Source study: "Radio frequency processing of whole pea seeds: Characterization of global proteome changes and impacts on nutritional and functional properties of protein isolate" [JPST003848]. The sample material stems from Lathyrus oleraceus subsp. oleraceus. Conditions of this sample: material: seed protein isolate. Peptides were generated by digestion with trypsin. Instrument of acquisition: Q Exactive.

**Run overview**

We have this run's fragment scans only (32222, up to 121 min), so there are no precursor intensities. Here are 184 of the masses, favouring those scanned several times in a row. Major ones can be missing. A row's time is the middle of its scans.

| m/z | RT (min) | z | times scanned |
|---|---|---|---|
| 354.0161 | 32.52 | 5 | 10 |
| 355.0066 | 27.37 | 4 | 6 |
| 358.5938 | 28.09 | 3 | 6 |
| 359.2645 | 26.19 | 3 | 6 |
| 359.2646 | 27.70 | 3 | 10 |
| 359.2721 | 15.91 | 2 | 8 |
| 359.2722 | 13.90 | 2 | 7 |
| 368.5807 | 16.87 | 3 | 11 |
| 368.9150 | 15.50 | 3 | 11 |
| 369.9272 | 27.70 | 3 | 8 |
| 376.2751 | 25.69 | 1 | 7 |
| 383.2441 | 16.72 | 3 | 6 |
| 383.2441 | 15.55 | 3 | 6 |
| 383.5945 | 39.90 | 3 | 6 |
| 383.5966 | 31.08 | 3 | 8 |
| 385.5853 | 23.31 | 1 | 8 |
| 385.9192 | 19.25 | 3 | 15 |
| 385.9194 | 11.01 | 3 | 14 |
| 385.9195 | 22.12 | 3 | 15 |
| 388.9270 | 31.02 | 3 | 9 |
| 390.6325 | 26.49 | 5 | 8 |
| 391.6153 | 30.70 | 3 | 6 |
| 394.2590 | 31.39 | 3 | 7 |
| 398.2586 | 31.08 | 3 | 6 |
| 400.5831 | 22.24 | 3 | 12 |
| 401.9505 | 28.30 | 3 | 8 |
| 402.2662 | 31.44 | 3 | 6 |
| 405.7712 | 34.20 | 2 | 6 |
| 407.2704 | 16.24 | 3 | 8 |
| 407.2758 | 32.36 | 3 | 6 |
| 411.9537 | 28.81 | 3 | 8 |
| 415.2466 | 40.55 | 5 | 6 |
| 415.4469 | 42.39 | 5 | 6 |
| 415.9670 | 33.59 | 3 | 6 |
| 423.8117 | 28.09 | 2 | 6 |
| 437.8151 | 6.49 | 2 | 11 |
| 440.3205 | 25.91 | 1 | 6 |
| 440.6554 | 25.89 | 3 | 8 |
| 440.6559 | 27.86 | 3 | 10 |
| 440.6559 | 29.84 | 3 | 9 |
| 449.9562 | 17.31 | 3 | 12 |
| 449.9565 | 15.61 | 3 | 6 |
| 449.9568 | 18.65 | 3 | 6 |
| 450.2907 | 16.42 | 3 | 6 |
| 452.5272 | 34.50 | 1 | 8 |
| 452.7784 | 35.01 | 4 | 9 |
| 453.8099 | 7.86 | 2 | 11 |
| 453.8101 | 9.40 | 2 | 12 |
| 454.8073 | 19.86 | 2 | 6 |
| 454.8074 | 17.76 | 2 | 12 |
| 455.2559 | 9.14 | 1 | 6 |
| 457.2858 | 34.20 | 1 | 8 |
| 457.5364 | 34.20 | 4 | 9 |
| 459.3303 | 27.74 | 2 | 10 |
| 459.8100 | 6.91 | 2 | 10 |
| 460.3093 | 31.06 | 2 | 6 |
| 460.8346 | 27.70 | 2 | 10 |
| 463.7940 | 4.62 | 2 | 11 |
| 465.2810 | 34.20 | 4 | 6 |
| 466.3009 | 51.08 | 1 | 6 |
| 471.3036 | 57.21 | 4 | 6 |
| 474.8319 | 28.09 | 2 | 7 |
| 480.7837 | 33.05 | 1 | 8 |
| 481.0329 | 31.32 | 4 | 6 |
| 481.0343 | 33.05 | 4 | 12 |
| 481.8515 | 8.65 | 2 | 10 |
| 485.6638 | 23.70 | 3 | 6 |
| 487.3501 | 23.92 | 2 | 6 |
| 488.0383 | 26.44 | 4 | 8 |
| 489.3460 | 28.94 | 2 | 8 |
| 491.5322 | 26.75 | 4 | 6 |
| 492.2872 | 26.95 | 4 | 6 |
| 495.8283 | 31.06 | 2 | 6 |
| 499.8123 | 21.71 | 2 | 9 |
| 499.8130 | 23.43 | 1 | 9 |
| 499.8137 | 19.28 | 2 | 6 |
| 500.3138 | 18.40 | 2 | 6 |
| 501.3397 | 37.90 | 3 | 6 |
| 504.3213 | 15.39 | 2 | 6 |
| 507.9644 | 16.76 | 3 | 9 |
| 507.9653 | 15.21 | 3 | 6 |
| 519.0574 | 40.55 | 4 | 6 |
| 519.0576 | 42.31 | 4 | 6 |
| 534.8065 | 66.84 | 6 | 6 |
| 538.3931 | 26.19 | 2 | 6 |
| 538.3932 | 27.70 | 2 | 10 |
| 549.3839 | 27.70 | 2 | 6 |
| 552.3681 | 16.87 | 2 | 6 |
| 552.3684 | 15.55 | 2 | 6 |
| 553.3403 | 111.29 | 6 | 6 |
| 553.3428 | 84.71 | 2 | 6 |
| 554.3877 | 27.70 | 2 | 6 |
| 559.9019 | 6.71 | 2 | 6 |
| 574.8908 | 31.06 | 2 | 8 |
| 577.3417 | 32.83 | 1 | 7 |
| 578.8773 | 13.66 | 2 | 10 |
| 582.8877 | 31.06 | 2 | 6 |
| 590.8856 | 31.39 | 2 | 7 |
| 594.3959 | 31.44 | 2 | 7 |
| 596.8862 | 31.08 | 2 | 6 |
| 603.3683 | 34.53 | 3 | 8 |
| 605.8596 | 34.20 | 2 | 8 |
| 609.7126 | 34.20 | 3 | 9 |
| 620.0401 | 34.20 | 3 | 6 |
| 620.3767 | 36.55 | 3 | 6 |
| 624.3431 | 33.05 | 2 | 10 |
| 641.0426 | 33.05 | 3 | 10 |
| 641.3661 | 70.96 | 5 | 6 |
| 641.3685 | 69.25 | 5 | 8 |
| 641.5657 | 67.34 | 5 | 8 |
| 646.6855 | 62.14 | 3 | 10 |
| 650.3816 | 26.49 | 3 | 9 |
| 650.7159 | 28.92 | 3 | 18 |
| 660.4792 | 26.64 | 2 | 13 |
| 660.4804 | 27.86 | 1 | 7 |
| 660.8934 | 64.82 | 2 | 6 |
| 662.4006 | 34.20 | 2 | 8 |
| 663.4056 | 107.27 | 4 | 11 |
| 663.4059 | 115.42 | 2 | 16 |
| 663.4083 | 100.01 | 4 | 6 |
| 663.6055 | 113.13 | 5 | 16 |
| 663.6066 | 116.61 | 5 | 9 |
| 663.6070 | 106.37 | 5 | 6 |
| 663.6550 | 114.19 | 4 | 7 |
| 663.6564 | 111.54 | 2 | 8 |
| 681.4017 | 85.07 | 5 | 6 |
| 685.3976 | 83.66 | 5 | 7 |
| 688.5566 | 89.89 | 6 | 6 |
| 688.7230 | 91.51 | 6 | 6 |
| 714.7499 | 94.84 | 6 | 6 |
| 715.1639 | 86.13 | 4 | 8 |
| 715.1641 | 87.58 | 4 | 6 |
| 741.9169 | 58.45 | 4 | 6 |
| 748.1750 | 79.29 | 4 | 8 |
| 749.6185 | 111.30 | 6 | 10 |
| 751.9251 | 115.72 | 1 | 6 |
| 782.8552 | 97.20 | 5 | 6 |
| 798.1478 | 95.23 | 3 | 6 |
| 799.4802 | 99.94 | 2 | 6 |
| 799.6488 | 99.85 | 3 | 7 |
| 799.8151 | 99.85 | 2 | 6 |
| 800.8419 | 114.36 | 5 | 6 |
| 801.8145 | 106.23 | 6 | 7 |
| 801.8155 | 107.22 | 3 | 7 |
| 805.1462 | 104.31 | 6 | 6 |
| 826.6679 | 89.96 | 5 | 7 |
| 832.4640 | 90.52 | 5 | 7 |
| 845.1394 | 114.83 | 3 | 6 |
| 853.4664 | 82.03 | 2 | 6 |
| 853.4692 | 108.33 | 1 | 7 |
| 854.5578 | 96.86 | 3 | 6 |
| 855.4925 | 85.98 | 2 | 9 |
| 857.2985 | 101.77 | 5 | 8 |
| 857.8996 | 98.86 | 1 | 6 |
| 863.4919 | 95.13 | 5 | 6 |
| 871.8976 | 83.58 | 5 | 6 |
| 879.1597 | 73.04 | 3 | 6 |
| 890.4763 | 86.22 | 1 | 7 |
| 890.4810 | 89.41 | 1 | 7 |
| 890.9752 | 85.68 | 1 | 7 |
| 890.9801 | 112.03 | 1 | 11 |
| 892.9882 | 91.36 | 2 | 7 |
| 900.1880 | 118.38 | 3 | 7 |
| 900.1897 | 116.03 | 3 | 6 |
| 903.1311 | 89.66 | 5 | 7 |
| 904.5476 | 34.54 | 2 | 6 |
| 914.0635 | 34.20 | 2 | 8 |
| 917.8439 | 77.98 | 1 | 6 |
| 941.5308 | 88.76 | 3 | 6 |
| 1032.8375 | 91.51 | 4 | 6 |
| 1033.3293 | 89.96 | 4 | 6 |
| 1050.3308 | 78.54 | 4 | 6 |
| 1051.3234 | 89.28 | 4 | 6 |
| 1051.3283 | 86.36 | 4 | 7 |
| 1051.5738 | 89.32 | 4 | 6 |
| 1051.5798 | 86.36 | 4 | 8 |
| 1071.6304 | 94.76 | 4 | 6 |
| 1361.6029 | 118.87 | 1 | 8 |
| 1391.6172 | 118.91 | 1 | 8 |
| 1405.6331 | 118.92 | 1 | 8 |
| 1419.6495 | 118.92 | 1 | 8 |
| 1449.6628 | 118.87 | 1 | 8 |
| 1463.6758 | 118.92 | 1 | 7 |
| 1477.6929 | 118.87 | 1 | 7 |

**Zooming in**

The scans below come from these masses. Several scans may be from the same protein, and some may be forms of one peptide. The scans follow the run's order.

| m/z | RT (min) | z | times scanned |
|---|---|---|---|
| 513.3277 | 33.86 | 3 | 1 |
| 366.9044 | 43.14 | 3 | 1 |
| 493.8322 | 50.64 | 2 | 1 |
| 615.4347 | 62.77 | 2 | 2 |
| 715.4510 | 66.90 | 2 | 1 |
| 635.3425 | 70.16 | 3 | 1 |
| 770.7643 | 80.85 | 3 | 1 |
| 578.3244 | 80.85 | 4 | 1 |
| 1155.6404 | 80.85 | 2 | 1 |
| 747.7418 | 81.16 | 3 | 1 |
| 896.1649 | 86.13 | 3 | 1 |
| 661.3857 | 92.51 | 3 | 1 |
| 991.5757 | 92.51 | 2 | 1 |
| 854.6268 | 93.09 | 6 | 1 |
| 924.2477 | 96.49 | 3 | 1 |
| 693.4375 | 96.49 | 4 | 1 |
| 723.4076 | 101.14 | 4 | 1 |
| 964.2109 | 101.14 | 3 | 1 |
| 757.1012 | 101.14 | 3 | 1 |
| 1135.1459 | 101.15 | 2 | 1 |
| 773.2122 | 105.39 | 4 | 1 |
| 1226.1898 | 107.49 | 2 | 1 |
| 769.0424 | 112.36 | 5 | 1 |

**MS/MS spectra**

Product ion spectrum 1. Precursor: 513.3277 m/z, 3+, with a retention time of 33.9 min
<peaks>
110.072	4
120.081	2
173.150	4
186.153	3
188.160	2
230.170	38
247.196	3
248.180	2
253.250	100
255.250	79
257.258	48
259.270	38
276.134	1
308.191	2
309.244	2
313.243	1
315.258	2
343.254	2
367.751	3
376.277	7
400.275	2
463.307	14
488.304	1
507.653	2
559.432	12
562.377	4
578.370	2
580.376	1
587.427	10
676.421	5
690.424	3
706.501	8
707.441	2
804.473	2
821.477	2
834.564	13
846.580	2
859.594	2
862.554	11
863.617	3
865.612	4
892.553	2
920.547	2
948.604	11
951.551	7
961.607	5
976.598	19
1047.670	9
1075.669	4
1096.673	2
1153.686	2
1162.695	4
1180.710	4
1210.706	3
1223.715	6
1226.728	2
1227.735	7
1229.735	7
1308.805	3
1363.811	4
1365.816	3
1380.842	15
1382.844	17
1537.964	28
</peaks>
Interpretation: (tmt)-K(tmt)FQNVSK(tmt) [confident, 99%]
Source protein: Endoplasmin homolog (KIW84_060072, A0A9D4VYL1)
Annotation: immonium F = 120.081, cleaved tag = 230.170, b2^2 = 367.751, y1 = 376.277, y2 = 463.307, prec-NH3^3 = 507.653, a1 = 559.432, y3 = 562.377, b1 = 587.427, y4 = 676.421, a2 = 706.501, y5 = 804.473, a3 = 834.564, b3 = 862.554, a4 = 948.604, y6 = 951.551, b4 = 976.598, a5 = 1047.670, b5 = 1075.669, b6 = 1162.695, prec = 1537.964

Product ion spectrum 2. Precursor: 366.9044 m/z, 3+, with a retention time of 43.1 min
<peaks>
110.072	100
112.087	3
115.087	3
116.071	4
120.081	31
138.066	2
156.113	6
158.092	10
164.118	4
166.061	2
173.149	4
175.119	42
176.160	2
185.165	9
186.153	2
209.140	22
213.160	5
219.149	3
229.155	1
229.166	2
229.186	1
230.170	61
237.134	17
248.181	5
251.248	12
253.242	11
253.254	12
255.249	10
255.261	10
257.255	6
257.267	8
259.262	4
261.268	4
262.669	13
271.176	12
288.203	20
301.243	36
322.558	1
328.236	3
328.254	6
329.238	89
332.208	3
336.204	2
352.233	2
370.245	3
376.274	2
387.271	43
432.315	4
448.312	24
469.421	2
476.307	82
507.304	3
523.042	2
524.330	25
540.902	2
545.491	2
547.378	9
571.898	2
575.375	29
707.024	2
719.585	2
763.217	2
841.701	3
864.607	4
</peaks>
Interpretation: (tmt)-VFVHVLR [confident, 99%]
Source protein: V-type proton ATPase subunit H (KIW84_042760, A0A9D5AQX7)
Annotation: immonium H = 110.072, immonium R-NH3 = 112.087, immonium F = 120.081, y1-NH3 = 158.092, y1 = 175.119, VL-CO internal = 185.165, VH-CO internal = 209.140, VL internal = 213.160, cleaved tag = 230.170, VH internal = 237.134, y4^2 = 262.669, y2-NH3 = 271.176, y2 = 288.203, a1 = 301.243, b1 = 329.238, VHV internal = 336.204, y3-NH3 = 370.245, y3 = 387.271, a2 = 448.312, b2 = 476.307, y4-NH3 = 507.304, y4 = 524.330, a3 = 547.378, b3 = 575.375

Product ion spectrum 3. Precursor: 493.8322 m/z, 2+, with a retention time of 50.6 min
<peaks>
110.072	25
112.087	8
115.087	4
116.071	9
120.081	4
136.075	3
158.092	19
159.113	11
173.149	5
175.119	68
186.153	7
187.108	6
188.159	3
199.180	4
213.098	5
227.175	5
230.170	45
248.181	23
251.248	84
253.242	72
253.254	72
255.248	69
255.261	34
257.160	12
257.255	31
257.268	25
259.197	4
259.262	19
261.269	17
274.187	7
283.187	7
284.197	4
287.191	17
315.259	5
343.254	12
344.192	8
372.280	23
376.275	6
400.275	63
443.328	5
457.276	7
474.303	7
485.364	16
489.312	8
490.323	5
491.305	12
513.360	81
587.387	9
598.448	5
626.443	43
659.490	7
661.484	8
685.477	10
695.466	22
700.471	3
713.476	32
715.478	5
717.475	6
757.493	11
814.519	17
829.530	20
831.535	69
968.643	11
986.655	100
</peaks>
Interpretation: (tmt)-GLILSVR [confident, 99%]
Source protein: Clathrin heavy chain (KIW84_053783, A0A9D5AJ93)
Annotation: immonium R-NH3 = 112.087, y1-NH3 = 158.092, y1 = 175.119, cleaved tag = 230.170, y2-NH3 = 257.160, a1 = 259.197, y2 = 274.187, b1 = 287.191, y3-NH3 = 344.192, a2 = 372.280, b2 = 400.275, y4-NH3 = 457.276, y4 = 474.303, a3 = 485.364, b3 = 513.360, y5 = 587.387, a4 = 598.448, b4 = 626.443, a5 = 685.477, b5-H2O = 695.466, y6 = 700.471, b5 = 713.476, prec = 986.655

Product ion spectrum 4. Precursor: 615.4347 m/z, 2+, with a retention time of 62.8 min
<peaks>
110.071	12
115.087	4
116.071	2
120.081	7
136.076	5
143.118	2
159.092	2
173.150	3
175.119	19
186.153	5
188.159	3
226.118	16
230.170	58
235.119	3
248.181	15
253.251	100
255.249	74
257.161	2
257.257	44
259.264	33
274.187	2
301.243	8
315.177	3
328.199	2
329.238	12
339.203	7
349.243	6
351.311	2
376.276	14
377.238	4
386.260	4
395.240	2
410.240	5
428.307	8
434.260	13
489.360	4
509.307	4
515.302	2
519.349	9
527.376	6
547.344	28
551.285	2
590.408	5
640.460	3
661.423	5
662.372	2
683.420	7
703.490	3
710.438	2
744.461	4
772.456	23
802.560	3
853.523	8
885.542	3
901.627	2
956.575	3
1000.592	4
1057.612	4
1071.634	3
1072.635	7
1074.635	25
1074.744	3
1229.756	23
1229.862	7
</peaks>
Interpretation: (tmt)-VVVLTLK(tmt) [probable, 90%]
Source protein: V-type proton ATPase subunit H (KIW84_042760, A0A9D5AQX7)
Annotation: cleaved tag = 230.170, a1 = 301.243, b1 = 329.238, y1 = 376.276, b2 = 428.307, y2 = 489.360, b3 = 527.376, y3 = 590.408, b4 = 640.460, y4 = 703.490, y5 = 802.560, y6 = 901.627, prec = 1229.862
Likely co-fragmented peptide: (tmt)-FGLPQIAVR (2+), giving y1 = 175.119, y2 = 274.187, b2 = 434.260, b3 = 547.344, y6 = 683.420, b5 = 772.456, y8 = 853.523, b6 = 885.542, b7 = 956.575

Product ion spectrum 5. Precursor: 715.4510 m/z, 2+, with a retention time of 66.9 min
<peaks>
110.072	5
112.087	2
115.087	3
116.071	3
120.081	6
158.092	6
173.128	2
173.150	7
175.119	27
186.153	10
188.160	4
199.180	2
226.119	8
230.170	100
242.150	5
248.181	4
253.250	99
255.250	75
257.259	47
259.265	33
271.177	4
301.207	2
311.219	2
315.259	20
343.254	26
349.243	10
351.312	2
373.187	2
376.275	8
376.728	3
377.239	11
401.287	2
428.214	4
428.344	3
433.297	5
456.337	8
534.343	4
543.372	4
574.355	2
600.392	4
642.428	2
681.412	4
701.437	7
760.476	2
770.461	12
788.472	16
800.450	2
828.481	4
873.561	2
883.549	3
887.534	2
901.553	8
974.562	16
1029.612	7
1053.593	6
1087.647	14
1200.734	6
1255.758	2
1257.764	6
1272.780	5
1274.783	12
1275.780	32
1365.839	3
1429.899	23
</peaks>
Interpretation: (tmt)-LISGTSLQLLR [confident, 99%]
Source protein: V-type proton ATPase subunit H (KIW84_042760, A0A9D5AQX7)
Annotation: immonium R-NH3 = 112.087, y1-NH3 = 158.092, y1 = 175.119, cleaved tag = 230.170, y2-NH3 = 271.177, a1 = 315.259, b1 = 343.254, y3 = 401.287, a2 = 428.344, b2 = 456.337, b3 = 543.372, b4 = 600.392, y5 = 642.428, b5 = 701.437, a6 = 760.476, b6-H2O = 770.461, b6 = 788.472, a7 = 873.561, b7-H2O = 883.549, y8 = 887.534, b7 = 901.553, y9 = 974.562, b8 = 1029.612, y10 = 1087.647, prec = 1429.899

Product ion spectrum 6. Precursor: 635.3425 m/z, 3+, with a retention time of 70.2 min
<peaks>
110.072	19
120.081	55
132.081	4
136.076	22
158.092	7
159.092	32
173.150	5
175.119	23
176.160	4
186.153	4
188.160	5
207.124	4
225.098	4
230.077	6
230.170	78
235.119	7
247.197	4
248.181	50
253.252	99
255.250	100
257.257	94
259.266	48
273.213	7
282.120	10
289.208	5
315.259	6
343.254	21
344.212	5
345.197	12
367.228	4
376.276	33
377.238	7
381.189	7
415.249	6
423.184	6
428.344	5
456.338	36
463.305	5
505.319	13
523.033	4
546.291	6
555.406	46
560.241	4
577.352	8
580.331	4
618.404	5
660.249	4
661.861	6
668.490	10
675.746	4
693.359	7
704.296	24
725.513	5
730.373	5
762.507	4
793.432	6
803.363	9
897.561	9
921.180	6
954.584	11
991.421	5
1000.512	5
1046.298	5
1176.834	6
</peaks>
Interpretation: [+229.1629]-LLVLGGN[+0.9840]GFVGSHVC[+45.9877]R [probable, 90%]
Source protein: NAD(P)-binding domain-containing protein (KIW84_051155, A0A9D5ADC7)
Annotation: immonium H = 110.072, immonium F = 120.081, y1-NH3 = 158.092, y1 = 175.119, GGN[+0.9840] internal = 230.077, cleaved tag = 230.170, GSH internal = 282.120, a1 = 315.259, b1 = 343.254, VGSH internal = 381.189, y3 = 423.184, a2 = 428.344, b2 = 456.338, b3 = 555.406, y4 = 560.241, b4 = 668.490, y6 = 704.296, b5 = 725.513, y7 = 803.363, b7 = 897.561, b8 = 954.584

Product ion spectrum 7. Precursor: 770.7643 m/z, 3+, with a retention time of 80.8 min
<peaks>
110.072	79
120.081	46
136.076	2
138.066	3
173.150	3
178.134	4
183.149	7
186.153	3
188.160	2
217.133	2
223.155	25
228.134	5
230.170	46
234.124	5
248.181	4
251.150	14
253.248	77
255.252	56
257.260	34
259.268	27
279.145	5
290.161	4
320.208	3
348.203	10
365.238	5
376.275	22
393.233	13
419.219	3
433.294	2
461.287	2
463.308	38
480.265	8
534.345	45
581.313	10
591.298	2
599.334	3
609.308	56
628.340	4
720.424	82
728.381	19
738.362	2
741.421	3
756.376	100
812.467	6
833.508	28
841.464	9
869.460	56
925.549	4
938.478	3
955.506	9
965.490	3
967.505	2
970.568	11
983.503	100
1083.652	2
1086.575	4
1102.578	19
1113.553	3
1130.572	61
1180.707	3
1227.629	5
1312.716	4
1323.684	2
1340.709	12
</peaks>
Interpretation: (tmt)-YSEFINFPIHIWASK(tmt) [confident, 99%]
Source protein: Endoplasmin homolog (KIW84_060072, A0A9D4VYL1)
Annotation: immonium H = 110.072, immonium F = 120.081, immonium Y = 136.076, y2-H2O^2 = 223.155, IN internal = 228.134, cleaved tag = 230.170, IH internal = 251.150, PIH internal = 348.203, a1 = 365.238, y1 = 376.275, b1 = 393.233, PIHI internal = 461.287, y2 = 463.308, b2 = 480.265, y3 = 534.345, a3 = 581.313, b3-H2O = 591.298, b3 = 609.308, y4 = 720.424, a4 = 728.381, b4-H2O = 738.362, b4 = 756.376, y5 = 833.508, a5 = 841.464, b5 = 869.460, a6 = 955.506, b6-H2O = 965.490, y6 = 970.568, b6 = 983.503, y7 = 1083.652, a7 = 1102.578, b7-NH3 = 1113.553, b7 = 1130.572, y8 = 1180.707, b8 = 1227.629, a9 = 1312.716, b9-NH3 = 1323.684, b9 = 1340.709

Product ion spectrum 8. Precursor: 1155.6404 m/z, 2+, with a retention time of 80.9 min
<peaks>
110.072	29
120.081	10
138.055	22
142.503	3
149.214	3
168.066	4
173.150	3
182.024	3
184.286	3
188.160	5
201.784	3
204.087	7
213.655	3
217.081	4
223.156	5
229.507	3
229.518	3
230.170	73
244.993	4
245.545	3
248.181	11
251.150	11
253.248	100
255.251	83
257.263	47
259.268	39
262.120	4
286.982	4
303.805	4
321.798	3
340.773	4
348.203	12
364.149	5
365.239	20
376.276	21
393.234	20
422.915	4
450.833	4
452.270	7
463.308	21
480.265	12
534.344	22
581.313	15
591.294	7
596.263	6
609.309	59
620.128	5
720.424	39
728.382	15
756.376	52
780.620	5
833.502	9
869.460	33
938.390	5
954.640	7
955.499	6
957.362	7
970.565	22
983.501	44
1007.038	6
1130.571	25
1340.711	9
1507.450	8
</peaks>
Same neutral mass as scan 7, at another charge and at about the same time. Shared peaks include that scan's b7, b9, y1, y2, y3, y4, y5 and y6.
Interpretation: (tmt)-YSEFINFPIHIWASK(tmt) [confident, 99%]
Source protein: Endoplasmin homolog (KIW84_060072, A0A9D4VYL1)
Annotation: immonium H = 110.072, immonium F = 120.081, SE internal = 217.081, IH-CO internal = 223.156, cleaved tag = 230.170, IH internal = 251.150, NF internal = 262.120, PIH internal = 348.203, SEF internal = 364.149, a1 = 365.239, y1 = 376.276, b1 = 393.234, a2 = 452.270, y2 = 463.308, b2 = 480.265, y3 = 534.344, a3 = 581.313, b3-H2O = 591.294, b3 = 609.309, y4 = 720.424, a4 = 728.382, b4 = 756.376, y5 = 833.502, b5 = 869.460, y6 = 970.565, b6 = 983.501, b7 = 1130.571, b9 = 1340.711

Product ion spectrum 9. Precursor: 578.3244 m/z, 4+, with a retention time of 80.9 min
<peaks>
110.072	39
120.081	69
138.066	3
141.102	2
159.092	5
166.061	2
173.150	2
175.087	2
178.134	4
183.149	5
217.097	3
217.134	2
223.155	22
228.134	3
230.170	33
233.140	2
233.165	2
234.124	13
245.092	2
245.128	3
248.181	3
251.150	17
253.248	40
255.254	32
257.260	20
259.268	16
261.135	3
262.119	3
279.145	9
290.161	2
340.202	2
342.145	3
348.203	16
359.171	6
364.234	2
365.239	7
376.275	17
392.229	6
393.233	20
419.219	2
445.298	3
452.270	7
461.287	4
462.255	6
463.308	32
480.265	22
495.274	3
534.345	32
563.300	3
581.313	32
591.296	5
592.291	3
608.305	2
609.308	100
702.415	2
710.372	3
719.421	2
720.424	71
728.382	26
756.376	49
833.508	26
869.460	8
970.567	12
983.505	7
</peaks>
Same neutral mass as scan 8, at another charge and at about the same time. Shared peaks include scan 8's b5, b6, y1, y2, y3, y4, y5 and y6.
Interpretation: (tmt)-YSEFINFPIHIWASK(tmt) [confident, 99%]
Source protein: Endoplasmin homolog (KIW84_060072, A0A9D4VYL1)
Annotation: immonium H = 110.072, immonium F = 120.081, immonium W = 159.092, FP-CO internal = 217.134, y2-H2O^2 = 223.155, IN internal = 228.134, cleaved tag = 230.170, NF-CO internal = 234.124, FP internal = 245.128, IH internal = 251.150, NF internal = 262.119, PIH internal = 348.203, NFP internal = 359.171, IHI internal = 364.234, a1 = 365.239, y1 = 376.275, b1 = 393.233, y2-H2O = 445.298, a2 = 452.270, PIHI internal = 461.287, b2-H2O = 462.255, y2 = 463.308, b2 = 480.265, FPIH internal = 495.274, y3 = 534.345, a3 = 581.313, b3-H2O = 591.296, b3 = 609.308, y4-H2O = 702.415, y4 = 720.424, a4 = 728.382, b4 = 756.376, y5 = 833.508, b5 = 869.460, y6 = 970.567, b6 = 983.505

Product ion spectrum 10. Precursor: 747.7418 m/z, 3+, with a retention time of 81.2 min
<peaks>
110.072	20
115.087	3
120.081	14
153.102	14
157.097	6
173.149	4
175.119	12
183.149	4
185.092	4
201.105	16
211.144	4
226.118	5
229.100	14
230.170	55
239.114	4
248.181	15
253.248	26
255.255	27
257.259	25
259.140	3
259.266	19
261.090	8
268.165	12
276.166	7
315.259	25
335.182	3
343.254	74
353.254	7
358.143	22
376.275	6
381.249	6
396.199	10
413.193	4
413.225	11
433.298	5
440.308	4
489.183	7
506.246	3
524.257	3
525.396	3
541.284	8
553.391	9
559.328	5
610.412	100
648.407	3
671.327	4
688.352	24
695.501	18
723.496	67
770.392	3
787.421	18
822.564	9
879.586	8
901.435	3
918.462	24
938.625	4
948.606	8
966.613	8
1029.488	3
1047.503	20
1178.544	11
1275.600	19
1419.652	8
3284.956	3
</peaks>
Interpretation: (tmt)-IPLGIVGSPMEMVFQHTR [confident, 99%]
Source protein: NAD(P)-binding domain-containing protein (KIW84_051155, A0A9D5ADC7)
Annotation: immonium H = 110.072, immonium F = 120.081, VG internal = 157.097, y1 = 175.119, PL-CO internal = 183.149, SP internal = 185.092, PM-CO internal = 201.105, PL internal = 211.144, PM internal = 229.100, cleaved tag = 230.170, HT internal = 239.114, y2-NH3 = 259.140, ME internal = 261.090, PLG internal = 268.165, y2 = 276.166, a1 = 315.259, b1 = 343.254, PME internal = 358.143, PLGI internal = 381.249, y3-NH3 = 396.199, FQH internal = 413.193, y3 = 413.225, b2 = 440.308, PMEM internal = 489.183, MVFQ internal = 506.246, y8^2 = 524.257, a3 = 525.396, y4 = 541.284, b3 = 553.391, b4 = 610.412, y5-NH3 = 671.327, y5 = 688.352, a5 = 695.501, b5 = 723.496, y6-NH3 = 770.392, y6 = 787.421, b6 = 822.564, b7 = 879.586, y7-NH3 = 901.435, y7 = 918.462, a8 = 938.625, b8-H2O = 948.606, b8 = 966.613, y8-H2O = 1029.488, y8 = 1047.503, y9 = 1178.544, y10 = 1275.600, y12 = 1419.652

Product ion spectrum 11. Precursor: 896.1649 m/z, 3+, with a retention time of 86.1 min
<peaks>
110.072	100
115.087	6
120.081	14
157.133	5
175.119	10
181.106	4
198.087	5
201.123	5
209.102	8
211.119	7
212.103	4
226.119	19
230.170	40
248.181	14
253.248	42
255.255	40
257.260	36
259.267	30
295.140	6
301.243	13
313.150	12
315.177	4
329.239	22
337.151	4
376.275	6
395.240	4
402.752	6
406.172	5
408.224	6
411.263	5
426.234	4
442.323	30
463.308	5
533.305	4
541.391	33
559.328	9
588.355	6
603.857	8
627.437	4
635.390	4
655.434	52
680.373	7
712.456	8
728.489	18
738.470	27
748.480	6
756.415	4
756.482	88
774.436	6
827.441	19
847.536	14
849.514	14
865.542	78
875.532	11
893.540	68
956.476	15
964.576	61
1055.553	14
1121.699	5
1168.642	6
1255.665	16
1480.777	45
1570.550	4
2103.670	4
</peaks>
Interpretation: (tmt)-VIVNTHAIEPQSLVEFFGTLSR [confident, 99%]
Source protein: Clathrin heavy chain (KIW84_053783, A0A9D5AJ93)
Annotation: immonium H = 110.072, immonium F = 120.081, y1 = 175.119, SL internal = 201.123, HA internal = 209.102, PQ internal = 226.119, cleaved tag = 230.170, PQS-H2O internal = 295.140, a1 = 301.243, PQS internal = 313.150, b1 = 329.239, PQSL internal = 426.234, b2 = 442.323, y5 = 533.305, b3 = 541.391, b9^2 = 603.857, a4 = 627.437, b4 = 655.434, y6 = 680.373, a5 = 728.489, b5-H2O = 738.470, b5 = 756.482, y7 = 827.441, a6 = 865.542, b6-H2O = 875.532, b6 = 893.540, y8 = 956.476, b7 = 964.576, y9 = 1055.553, y10 = 1168.642, y11 = 1255.665, y13 = 1480.777

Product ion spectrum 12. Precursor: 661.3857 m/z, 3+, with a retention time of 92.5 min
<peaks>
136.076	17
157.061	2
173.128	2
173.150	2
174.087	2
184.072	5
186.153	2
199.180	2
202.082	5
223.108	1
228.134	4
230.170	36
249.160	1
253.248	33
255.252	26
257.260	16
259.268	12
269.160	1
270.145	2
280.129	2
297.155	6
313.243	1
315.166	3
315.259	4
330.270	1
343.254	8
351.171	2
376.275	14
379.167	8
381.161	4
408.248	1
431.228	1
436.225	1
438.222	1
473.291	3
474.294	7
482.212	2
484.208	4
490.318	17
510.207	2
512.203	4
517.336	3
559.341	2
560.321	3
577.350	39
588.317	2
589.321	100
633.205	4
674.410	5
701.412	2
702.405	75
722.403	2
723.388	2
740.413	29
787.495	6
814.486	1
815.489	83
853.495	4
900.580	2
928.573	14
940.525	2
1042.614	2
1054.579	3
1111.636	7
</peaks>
Interpretation: (tmt)-LMDILINSLYSNK(tmt) [confident, 99%]
Source protein: Endoplasmin homolog (KIW84_060072, A0A9D4VYL1)
Annotation: immonium Y = 136.076, NS-CO internal = 174.087, NS-H2O internal = 184.072, NS internal = 202.082, IN internal = 228.134, cleaved tag = 230.170, INS-H2O internal = 297.155, INS internal = 315.166, a1 = 315.259, b1 = 343.254, y1 = 376.275, y2-NH3 = 473.291, b2 = 474.294, y2 = 490.318, y3-H2O = 559.341, y3-NH3 = 560.321, y3 = 577.350, b3 = 589.321, a4 = 674.410, b4 = 702.405, y4-H2O = 722.403, y4-NH3 = 723.388, y4 = 740.413, a5 = 787.495, b5 = 815.489, y5 = 853.495, a6 = 900.580, b6 = 928.573, y6 = 940.525, b7 = 1042.614, y7 = 1054.579, b8-H2O = 1111.636

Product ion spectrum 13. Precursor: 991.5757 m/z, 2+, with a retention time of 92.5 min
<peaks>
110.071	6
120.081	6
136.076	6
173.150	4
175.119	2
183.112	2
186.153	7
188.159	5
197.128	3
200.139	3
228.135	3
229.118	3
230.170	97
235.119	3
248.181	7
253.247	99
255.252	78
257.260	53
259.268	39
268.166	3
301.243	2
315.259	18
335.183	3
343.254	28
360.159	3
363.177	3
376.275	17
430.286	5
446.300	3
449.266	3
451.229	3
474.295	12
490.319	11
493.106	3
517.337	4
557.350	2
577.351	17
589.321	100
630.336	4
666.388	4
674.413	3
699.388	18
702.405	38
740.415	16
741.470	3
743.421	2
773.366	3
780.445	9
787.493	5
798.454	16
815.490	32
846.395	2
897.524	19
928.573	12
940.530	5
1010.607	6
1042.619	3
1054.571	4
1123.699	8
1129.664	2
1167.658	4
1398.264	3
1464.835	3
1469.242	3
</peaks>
Same neutral mass as scan 12, at another charge and at about the same time. Shared peaks include that scan's b6, b7, y1, y2, y3, y4, y6 and y7.
Interpretation: (tmt)-LMDILINSLYSNK(tmt) [confident, 99%]
Source protein: Endoplasmin homolog (KIW84_060072, A0A9D4VYL1)
Annotation: immonium Y = 136.076, cleaved tag = 230.170, a1 = 315.259, b1 = 343.254, MDI internal = 360.159, y1 = 376.275, a2 = 446.300, b2 = 474.295, y2 = 490.319, y3 = 577.351, b3 = 589.321, a4 = 674.413, b4 = 702.405, y4 = 740.415, a5 = 787.493, b5 = 815.490, b6 = 928.573, y6 = 940.530, b7 = 1042.619, y7 = 1054.571, y8 = 1167.658

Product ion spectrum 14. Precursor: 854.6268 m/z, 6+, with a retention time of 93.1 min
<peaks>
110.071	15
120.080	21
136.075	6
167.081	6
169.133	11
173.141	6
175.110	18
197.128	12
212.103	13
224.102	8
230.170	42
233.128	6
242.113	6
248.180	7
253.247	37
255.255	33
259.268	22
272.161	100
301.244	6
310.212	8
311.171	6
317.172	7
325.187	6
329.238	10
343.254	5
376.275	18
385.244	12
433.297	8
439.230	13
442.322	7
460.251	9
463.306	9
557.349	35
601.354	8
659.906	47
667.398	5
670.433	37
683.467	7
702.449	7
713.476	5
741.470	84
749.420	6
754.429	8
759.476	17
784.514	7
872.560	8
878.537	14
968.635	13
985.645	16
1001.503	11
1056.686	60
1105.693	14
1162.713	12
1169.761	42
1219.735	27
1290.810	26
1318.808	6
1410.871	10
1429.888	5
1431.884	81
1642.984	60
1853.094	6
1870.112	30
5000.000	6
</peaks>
Interpretation: [+229.1629]-LPDARPLINVC[+45.9877]DRFGFVPDLTHYLYTSNMLRYIEGYVQK[+229.1629] isolated at M+1 [possible, 50%] or [+229.1629]-LPDARPLINVC[+45.9877]DRFGFVPDLTHYLYTSN[+0.9840]MLRYIEGYVQK[+229.1629] [unlikely, 5%]
A deamidated peptide is hard to tell from a heavier isotope of the unmodified one.
Source protein: Clathrin heavy chain (KIW84_053783, A0A9D5AJ93), if the peptide is right
Annotation for the leading candidate: immonium H = 110.071, immonium F = 120.080, immonium Y = 136.075, cleaved tag = 230.170, b1 = 343.254, y1 = 376.275, b10^2 = 659.906, b8 = 1105.693, b9 = 1219.735, a10 = 1290.810, b10 = 1318.808

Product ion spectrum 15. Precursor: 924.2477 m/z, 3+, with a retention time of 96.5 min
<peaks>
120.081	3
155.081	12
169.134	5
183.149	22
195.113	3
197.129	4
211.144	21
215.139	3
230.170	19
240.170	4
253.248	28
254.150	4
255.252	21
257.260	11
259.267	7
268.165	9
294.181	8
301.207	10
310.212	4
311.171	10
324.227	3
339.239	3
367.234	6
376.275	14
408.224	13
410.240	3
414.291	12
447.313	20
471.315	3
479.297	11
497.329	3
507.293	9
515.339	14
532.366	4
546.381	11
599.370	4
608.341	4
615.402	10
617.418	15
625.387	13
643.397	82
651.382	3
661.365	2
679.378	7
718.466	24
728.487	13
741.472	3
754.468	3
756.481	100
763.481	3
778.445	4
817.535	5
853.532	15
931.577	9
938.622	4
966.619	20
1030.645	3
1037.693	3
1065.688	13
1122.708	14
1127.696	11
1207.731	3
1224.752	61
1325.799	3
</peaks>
Interpretation: (tmt)-ALTQIPLVGPLLTPPVNVTAVAK(tmt) [confident, 99%]
Source protein: NAD(P)-binding domain-containing protein (KIW84_051155, A0A9D5ADC7)
Annotation: GP internal = 155.081, PV-CO internal = 169.134, IP-CO internal = 183.149, PP internal = 195.113, PV internal = 197.129, IP internal = 211.144, LT internal = 215.139, cleaved tag = 230.170, VGP internal = 254.150, GPL internal = 268.165, PPV internal = 294.181, b1 = 301.207, PLV internal = 310.212, PVN internal = 311.171, IPL internal = 324.227, PLVG internal = 367.234, y1 = 376.275, PPVN internal = 408.224, PVNV internal = 410.240, b2 = 414.291, y2 = 447.313, b3-H2O = 497.329, PPVNV internal = 507.293, b3 = 515.339, y3 = 546.381, PPVNVT internal = 608.341, a4 = 615.402, y4 = 617.418, b4-H2O = 625.387, b4 = 643.397, y5 = 718.466, a5 = 728.487, b5 = 756.481, y6 = 817.535, b6 = 853.532, y7 = 931.577, a7 = 938.622, b7 = 966.619, y8 = 1030.645, a8 = 1037.693, b8 = 1065.688, b9 = 1122.708, y9 = 1127.696, y10-NH3 = 1207.731, y10 = 1224.752, y11 = 1325.799

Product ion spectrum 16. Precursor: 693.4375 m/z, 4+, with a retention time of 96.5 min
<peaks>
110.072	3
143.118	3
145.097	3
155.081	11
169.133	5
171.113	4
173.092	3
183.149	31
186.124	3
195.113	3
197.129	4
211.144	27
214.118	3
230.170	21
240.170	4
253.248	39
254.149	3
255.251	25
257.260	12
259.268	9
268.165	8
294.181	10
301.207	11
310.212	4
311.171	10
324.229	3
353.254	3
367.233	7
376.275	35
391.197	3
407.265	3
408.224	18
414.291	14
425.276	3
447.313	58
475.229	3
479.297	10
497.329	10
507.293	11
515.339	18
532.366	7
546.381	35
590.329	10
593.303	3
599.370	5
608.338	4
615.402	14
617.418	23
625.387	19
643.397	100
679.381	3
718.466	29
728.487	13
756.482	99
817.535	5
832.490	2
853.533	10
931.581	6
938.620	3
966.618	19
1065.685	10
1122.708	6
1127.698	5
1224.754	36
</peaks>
Same neutral mass as scan 15, in a different charge state and at about the same time. The peaks in common include scan 15's y2, y3, y4, y5, y6, y7, y9 and y10.
Interpretation: (tmt)-ALTQIPLVGPLLTPPVNVTAVAK(tmt) [confident, 99%]
Source protein: NAD(P)-binding domain-containing protein (KIW84_051155, A0A9D5ADC7)
Annotation: AV-CO internal = 143.118, TA-CO internal = 145.097, GP internal = 155.081, PV-CO internal = 169.133, AV internal = 171.113, TA internal = 173.092, IP-CO internal = 183.149, VN-CO internal = 186.124, PP internal = 195.113, PV internal = 197.129, IP internal = 211.144, VN internal = 214.118, cleaved tag = 230.170, VGP internal = 254.149, GPL internal = 268.165, PPV internal = 294.181, b1 = 301.207, PLV internal = 310.212, PVN internal = 311.171, IPL internal = 324.229, PLVG internal = 367.233, y1 = 376.275, PPVN internal = 408.224, b2 = 414.291, PLLT internal = 425.276, y2 = 447.313, b3-H2O = 497.329, PPVNV internal = 507.293, b3 = 515.339, y3 = 546.381, PPVNVT internal = 608.338, a4 = 615.402, y4 = 617.418, b4-H2O = 625.387, b4 = 643.397, y5 = 718.466, a5 = 728.487, b5 = 756.482, y6 = 817.535, b6 = 853.533, y7 = 931.581, a7 = 938.620, b7 = 966.618, b8 = 1065.685, b9 = 1122.708, y9 = 1127.698, y10 = 1224.754

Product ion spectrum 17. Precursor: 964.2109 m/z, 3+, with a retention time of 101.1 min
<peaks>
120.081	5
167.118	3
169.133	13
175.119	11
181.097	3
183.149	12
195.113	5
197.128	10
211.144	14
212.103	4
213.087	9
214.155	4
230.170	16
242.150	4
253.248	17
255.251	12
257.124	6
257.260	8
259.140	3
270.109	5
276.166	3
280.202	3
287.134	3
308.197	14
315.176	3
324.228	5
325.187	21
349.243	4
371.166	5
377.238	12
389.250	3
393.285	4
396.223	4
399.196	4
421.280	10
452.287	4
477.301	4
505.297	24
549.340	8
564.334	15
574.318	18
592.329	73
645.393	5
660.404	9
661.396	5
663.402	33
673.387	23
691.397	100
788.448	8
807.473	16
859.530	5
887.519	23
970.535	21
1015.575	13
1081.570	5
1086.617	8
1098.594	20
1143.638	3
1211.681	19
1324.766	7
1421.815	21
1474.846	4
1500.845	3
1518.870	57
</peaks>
Interpretation: (tmt)-FQSVPVQAGQTPPLLQYFGTLLTR [confident, 99%]
Source protein: Clathrin heavy chain (KIW84_053783, A0A9D5AJ93)
Annotation: immonium F = 120.081, PP-CO internal = 167.118, VP-CO internal = 169.133, y1 = 175.119, PL-CO internal = 183.149, PP internal = 195.113, VP internal = 197.128, PL internal = 211.144, LQ-CO internal = 214.155, cleaved tag = 230.170, LQ internal = 242.150, QAG internal = 257.124, y2-NH3 = 259.140, y2 = 276.166, GQT internal = 287.134, PPL internal = 308.197, PLL internal = 324.228, PVQ internal = 325.187, a1 = 349.243, b1 = 377.238, y3 = 389.250, PVQA internal = 396.223, PPLL internal = 421.280, PLLQ internal = 452.287, a2 = 477.301, b2 = 505.297, PPLLQ internal = 549.340, a3 = 564.334, b3-H2O = 574.318, b3 = 592.329, y6 = 660.404, a4 = 663.402, b4-H2O = 673.387, b4 = 691.397, b5 = 788.448, y7 = 807.473, b6 = 887.519, y8 = 970.535, b7 = 1015.575, y9-NH3 = 1081.570, b8 = 1086.617, y9 = 1098.594, b9 = 1143.638, y10 = 1211.681, y11 = 1324.766, y12 = 1421.815, y13-H2O = 1500.845, y13 = 1518.870

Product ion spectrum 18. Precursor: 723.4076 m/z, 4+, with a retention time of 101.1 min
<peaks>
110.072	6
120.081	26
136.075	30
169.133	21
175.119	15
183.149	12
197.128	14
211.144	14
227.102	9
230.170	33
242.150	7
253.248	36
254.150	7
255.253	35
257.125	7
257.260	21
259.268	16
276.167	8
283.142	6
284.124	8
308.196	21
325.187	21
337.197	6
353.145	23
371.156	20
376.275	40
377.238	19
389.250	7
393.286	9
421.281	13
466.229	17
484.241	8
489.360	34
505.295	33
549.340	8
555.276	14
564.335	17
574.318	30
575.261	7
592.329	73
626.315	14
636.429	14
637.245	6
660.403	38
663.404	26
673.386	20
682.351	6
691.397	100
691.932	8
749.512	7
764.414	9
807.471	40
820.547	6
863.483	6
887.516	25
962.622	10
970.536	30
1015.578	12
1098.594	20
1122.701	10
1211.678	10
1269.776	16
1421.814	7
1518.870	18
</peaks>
The same neutral mass as scan 17, at another charge and at about the same time. Recurring here: scan 17's y3, y6, y7, y8, y9, y10, y12 and y13.
Interpretation: (tmt)-FQSVPVQAGQTPPLLQYFGTLLTR [confident, 99%]
Source protein: Clathrin heavy chain (KIW84_053783, A0A9D5AJ93)
Annotation: immonium F = 120.081, immonium Y = 136.075, VP-CO internal = 169.133, y1 = 175.119, PL-CO internal = 183.149, VP internal = 197.128, PL internal = 211.144, cleaved tag = 230.170, LQ internal = 242.150, QAG internal = 257.125, y2 = 276.167, PPL internal = 308.196, PVQ internal = 325.187, b1 = 377.238, y3 = 389.250, PPLL internal = 421.281, b2 = 505.295, PPLLQ internal = 549.340, a3 = 564.335, b3-H2O = 574.318, b3 = 592.329, y6 = 660.403, a4 = 663.404, b4-H2O = 673.386, b4 = 691.397, y7 = 807.471, b6 = 887.516, y8 = 970.536, b7 = 1015.578, y9 = 1098.594, y10 = 1211.678, y12 = 1421.814, y13 = 1518.870

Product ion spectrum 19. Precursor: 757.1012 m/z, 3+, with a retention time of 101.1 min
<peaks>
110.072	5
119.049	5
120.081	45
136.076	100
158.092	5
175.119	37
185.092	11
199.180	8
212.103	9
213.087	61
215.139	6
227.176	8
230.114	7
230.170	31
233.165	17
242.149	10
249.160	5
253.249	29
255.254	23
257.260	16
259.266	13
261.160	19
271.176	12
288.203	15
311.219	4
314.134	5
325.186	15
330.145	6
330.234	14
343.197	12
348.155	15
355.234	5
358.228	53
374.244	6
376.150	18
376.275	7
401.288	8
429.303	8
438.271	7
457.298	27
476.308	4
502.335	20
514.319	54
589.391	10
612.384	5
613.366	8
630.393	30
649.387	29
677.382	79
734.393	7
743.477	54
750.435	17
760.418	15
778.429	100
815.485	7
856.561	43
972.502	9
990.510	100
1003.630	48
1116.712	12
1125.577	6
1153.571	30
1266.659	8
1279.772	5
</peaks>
Interpretation: (tmt)-QVGYTPDYLFLLQTILR [confident, 99%]
Source protein: Clathrin heavy chain (KIW84_053783, A0A9D5AJ93)
Annotation: immonium F = 120.081, immonium Y = 136.076, y1-NH3 = 158.092, y1 = 175.119, PD-CO internal = 185.092, LL-CO internal = 199.180, QT-H2O internal = 212.103, PD internal = 213.087, TI internal = 215.139, LL internal = 227.176, QT internal = 230.114, cleaved tag = 230.170, LF-CO internal = 233.165, LQ internal = 242.149, LF internal = 261.160, y2-NH3 = 271.176, y2 = 288.203, TPD internal = 314.134, LQT-H2O internal = 325.186, a1 = 330.234, LQT internal = 343.197, LLQ internal = 355.234, b1 = 358.228, LFL internal = 374.244, PDY internal = 376.150, y3 = 401.288, a2 = 429.303, b2 = 457.298, y4 = 502.335, b3 = 514.319, y5-H2O = 612.384, y5-NH3 = 613.366, y5 = 630.393, a4 = 649.387, b4 = 677.382, y6 = 743.477, a5 = 750.435, b5-H2O = 760.418, b5 = 778.429, y7 = 856.561, b7-H2O = 972.502, b7 = 990.510, y8 = 1003.630, y9 = 1116.712, a8 = 1125.577, b8 = 1153.571, b9 = 1266.659, y10 = 1279.772

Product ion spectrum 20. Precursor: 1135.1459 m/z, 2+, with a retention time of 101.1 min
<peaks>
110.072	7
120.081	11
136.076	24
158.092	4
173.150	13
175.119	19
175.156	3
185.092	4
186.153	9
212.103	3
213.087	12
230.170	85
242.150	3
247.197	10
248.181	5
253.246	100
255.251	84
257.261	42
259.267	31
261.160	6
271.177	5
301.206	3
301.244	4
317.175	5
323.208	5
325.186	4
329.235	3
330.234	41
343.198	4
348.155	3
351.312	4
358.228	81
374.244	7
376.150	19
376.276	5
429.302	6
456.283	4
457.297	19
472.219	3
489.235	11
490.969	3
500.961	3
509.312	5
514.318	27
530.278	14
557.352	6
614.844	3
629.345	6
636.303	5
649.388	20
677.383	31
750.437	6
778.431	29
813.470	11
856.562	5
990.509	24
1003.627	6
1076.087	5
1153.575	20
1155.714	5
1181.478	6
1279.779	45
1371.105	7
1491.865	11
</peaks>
The same neutral mass as scan 19, in a different charge state and at about the same time. Shared peaks include that scan's b4, b5, b7, b8, y1, y7, y8 and y10.
Interpretation: (tmt)-QVGYTPDYLFLLQTILR [confident, 99%]
Source protein: Clathrin heavy chain (KIW84_053783, A0A9D5AJ93)
Annotation: immonium F = 120.081, immonium Y = 136.076, y1-NH3 = 158.092, y1 = 175.119, PD-CO internal = 185.092, PD internal = 213.087, cleaved tag = 230.170, LQ internal = 242.150, LF internal = 261.160, y2-NH3 = 271.177, LQT-H2O internal = 325.186, a1 = 330.234, LQT internal = 343.198, b1 = 358.228, LFL internal = 374.244, PDY internal = 376.150, a2 = 429.302, LLQT internal = 456.283, b2 = 457.297, PDYL internal = 489.235, b3 = 514.318, PDYLF internal = 636.303, a4 = 649.388, b4 = 677.383, a5 = 750.437, b5 = 778.431, y7 = 856.562, b7 = 990.509, y8 = 1003.627, b8 = 1153.575, y10 = 1279.779, y12 = 1491.865

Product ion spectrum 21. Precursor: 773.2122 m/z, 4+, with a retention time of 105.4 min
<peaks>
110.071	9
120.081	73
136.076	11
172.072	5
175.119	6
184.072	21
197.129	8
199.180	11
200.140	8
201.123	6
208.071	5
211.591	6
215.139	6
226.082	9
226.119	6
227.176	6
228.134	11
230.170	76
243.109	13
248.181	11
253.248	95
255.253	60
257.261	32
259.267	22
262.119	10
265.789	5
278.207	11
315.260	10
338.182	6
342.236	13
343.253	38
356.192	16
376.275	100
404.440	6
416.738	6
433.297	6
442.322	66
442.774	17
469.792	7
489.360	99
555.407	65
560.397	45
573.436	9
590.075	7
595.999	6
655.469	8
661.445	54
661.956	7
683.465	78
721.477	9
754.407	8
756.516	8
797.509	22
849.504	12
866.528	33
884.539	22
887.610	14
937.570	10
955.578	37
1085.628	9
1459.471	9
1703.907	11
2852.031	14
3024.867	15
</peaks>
Interpretation: (tmt)-IVLQNSAFSGNFNLQNLLILTAIK(tmt) [confident, 99%]
Source protein: Clathrin heavy chain (KIW84_053783, A0A9D5AJ93)
Annotation: immonium F = 120.081, GN internal = 172.072, LT-H2O internal = 197.129, LL-CO internal = 199.180, NL-CO internal = 200.140, LT internal = 215.139, LL internal = 227.176, NL internal = 228.134, cleaved tag = 230.170, QN internal = 243.109, NF internal = 262.119, a1 = 315.260, b1 = 343.253, LQN internal = 356.192, y1 = 376.275, b2 = 442.322, y2 = 489.360, b3 = 555.407, y3 = 560.397, a4 = 655.469, y4 = 661.445, b4 = 683.465, y5-H2O = 756.516, b5 = 797.509, b6-H2O = 866.528, b6 = 884.539, y6 = 887.610, b7-H2O = 937.570, b7 = 955.578, b8-NH3 = 1085.628

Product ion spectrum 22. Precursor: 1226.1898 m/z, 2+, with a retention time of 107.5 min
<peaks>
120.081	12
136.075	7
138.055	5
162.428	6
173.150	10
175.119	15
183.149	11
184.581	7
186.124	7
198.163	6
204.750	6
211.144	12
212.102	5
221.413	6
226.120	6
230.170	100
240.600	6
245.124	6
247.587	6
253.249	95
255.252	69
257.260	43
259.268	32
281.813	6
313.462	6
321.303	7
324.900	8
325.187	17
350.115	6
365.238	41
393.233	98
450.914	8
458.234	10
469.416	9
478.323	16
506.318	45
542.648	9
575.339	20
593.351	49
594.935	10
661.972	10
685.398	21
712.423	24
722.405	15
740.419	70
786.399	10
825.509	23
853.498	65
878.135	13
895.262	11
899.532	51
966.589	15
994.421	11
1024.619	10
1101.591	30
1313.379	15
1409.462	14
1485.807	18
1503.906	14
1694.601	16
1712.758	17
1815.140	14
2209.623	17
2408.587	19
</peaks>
Interpretation: (tmt)-YLSFLIGLVDSDTLPLNVSR [confident, 99%]
Source protein: Endoplasmin homolog (KIW84_060072, A0A9D4VYL1)
Annotation: immonium F = 120.081, immonium Y = 136.075, y1 = 175.119, LP-CO internal = 183.149, LP internal = 211.144, cleaved tag = 230.170, y2-NH3 = 245.124, PLN internal = 325.187, a1 = 365.238, b1 = 393.233, y4-NH3 = 458.234, a2 = 478.323, b2 = 506.318, b3-H2O = 575.339, b3 = 593.351, y6 = 685.398, a4 = 712.423, b4-H2O = 722.405, b4 = 740.419, a5 = 825.509, b5 = 853.498, y8 = 899.532, b6 = 966.589, y10 = 1101.591

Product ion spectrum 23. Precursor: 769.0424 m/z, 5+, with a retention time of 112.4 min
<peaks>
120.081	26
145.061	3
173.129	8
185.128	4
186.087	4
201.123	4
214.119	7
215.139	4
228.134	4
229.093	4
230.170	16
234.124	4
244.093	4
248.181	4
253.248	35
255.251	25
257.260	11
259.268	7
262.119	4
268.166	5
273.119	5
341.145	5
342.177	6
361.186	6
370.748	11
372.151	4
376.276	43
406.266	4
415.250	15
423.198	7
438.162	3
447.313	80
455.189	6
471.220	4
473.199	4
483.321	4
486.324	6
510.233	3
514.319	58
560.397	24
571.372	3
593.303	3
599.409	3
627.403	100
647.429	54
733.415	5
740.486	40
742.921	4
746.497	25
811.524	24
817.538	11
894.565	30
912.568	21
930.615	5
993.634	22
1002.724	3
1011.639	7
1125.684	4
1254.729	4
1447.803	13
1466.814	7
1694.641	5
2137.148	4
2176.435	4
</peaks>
Interpretation: (tmt)-GQVLLATVNEQTIVNFVSGQLNNLELAVSLAK(tmt) [confident, 99%]
Source protein: Clathrin heavy chain (KIW84_053783, A0A9D5AJ93)
Annotation: immonium F = 120.081, SG internal = 145.061, TV-CO internal = 173.129, LA internal = 185.128, GQ internal = 186.087, TV internal = 201.123, VN internal = 214.119, TI internal = 215.139, QV internal = 228.134, NN internal = 229.093, cleaved tag = 230.170, NF-CO internal = 234.124, NE internal = 244.093, NF internal = 262.119, SGQ internal = 273.119, LNN internal = 342.177, VNF internal = 361.186, NEQ internal = 372.151, y1 = 376.276, b2 = 415.250, y2 = 447.313, VNEQ internal = 471.220, NEQT internal = 473.199, a3 = 486.324, b3 = 514.319, y3 = 560.397, a4 = 599.409, b4 = 627.403, y4 = 647.429, b5 = 740.486, y5 = 746.497, b6 = 811.524, y6 = 817.538, b7-H2O = 894.565, b7 = 912.568, y7 = 930.615, b8-H2O = 993.634, b8 = 1011.639, b9 = 1125.684, b10 = 1254.729, b12-NH3 = 1466.814

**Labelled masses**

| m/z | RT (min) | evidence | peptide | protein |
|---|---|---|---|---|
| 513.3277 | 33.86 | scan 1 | (tmt)-K(tmt)FQNVSK(tmt) | Endoplasmin homolog (A0A9D4VYL1) |
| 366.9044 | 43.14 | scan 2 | (tmt)-VFVHVLR | V-type proton ATPase subunit H (A0A9D5AQX7) |
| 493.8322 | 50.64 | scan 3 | (tmt)-GLILSVR | Clathrin heavy chain (A0A9D5AJ93) |
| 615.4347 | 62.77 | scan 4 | (tmt)-VVVLTLK(tmt) | V-type proton ATPase subunit H (A0A9D5AQX7) |
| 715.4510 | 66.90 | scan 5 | (tmt)-LISGTSLQLLR | V-type proton ATPase subunit H (A0A9D5AQX7) |
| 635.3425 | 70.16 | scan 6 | [+229.1629]-LLVLGGN[+0.9840]GFVGSHVC[+45.9877]R | NAD(P)-binding domain-containing protein (A0A9D5ADC7) |
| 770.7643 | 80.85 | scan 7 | (tmt)-YSEFINFPIHIWASK(tmt) | Endoplasmin homolog (A0A9D4VYL1) |
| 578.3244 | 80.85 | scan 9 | (tmt)-YSEFINFPIHIWASK(tmt) | Endoplasmin homolog (A0A9D4VYL1) |
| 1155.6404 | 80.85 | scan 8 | (tmt)-YSEFINFPIHIWASK(tmt) | Endoplasmin homolog (A0A9D4VYL1) |
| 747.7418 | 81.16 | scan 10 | (tmt)-IPLGIVGSPMEMVFQHTR | NAD(P)-binding domain-containing protein (A0A9D5ADC7) |
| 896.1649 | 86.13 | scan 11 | (tmt)-VIVNTHAIEPQSLVEFFGTLSR | Clathrin heavy chain (A0A9D5AJ93) |
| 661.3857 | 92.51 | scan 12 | (tmt)-LMDILINSLYSNK(tmt) | Endoplasmin homolog (A0A9D4VYL1) |
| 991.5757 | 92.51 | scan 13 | (tmt)-LMDILINSLYSNK(tmt) | Endoplasmin homolog (A0A9D4VYL1) |
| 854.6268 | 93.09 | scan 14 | [+229.1629]-LPDARPLINVC[+45.9877]DRFGFVPDLTHYLYTSNMLRYIEGYVQK[+229.1629] isolated at M+1 (uncertain) | Clathrin heavy chain (A0A9D5AJ93), if the peptide is right |
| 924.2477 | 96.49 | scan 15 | (tmt)-ALTQIPLVGPLLTPPVNVTAVAK(tmt) | NAD(P)-binding domain-containing protein (A0A9D5ADC7) |
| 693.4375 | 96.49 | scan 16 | (tmt)-ALTQIPLVGPLLTPPVNVTAVAK(tmt) | NAD(P)-binding domain-containing protein (A0A9D5ADC7) |
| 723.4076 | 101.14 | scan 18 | (tmt)-FQSVPVQAGQTPPLLQYFGTLLTR | Clathrin heavy chain (A0A9D5AJ93) |
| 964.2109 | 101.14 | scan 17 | (tmt)-FQSVPVQAGQTPPLLQYFGTLLTR | Clathrin heavy chain (A0A9D5AJ93) |
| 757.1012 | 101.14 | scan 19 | (tmt)-QVGYTPDYLFLLQTILR | Clathrin heavy chain (A0A9D5AJ93) |
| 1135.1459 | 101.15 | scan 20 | (tmt)-QVGYTPDYLFLLQTILR | Clathrin heavy chain (A0A9D5AJ93) |
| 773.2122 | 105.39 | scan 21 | (tmt)-IVLQNSAFSGNFNLQNLLILTAIK(tmt) | Clathrin heavy chain (A0A9D5AJ93) |
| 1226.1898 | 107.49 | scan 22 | (tmt)-YLSFLIGLVDSDTLPLNVSR | Endoplasmin homolog (A0A9D4VYL1) |
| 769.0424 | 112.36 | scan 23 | (tmt)-GQVLLATVNEQTIVNFVSGQLNNLELAVSLAK(tmt) | Clathrin heavy chain (A0A9D5AJ93) |

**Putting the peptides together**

- Scans 1, 7, 8, 9, 12, 13 and 22: 4 peptides of Endoplasmin homolog (KIW84_060072, A0A9D4VYL1). These scans cover residues 90-102, 274-288, 439-458 and 619-625 of its 817 residues.
- Scans 2, 4 and 5: 3 peptides of V-type proton ATPase subunit H (KIW84_042760, A0A9D5AQX7). These scans cover residues 26-36, 60-66 and 272-278 of its 452 residues.
- Scans 3, 11, 17, 18, 19, 20, 21 and 23: 6 peptides of Clathrin heavy chain (KIW84_053783, A0A9D5AJ93). These scans cover residues 335-366, 414-437, 520-536, 653-674, 845-851 and 1025-1048 of its 1701 residues. Scan 14 may belong here too.
- Scans 6, 10, 15 and 16: 3 peptides of NAD(P)-binding domain-containing protein (KIW84_051155, A0A9D5ADC7). These scans cover residues 62-77 and 220-260 of its 290 residues.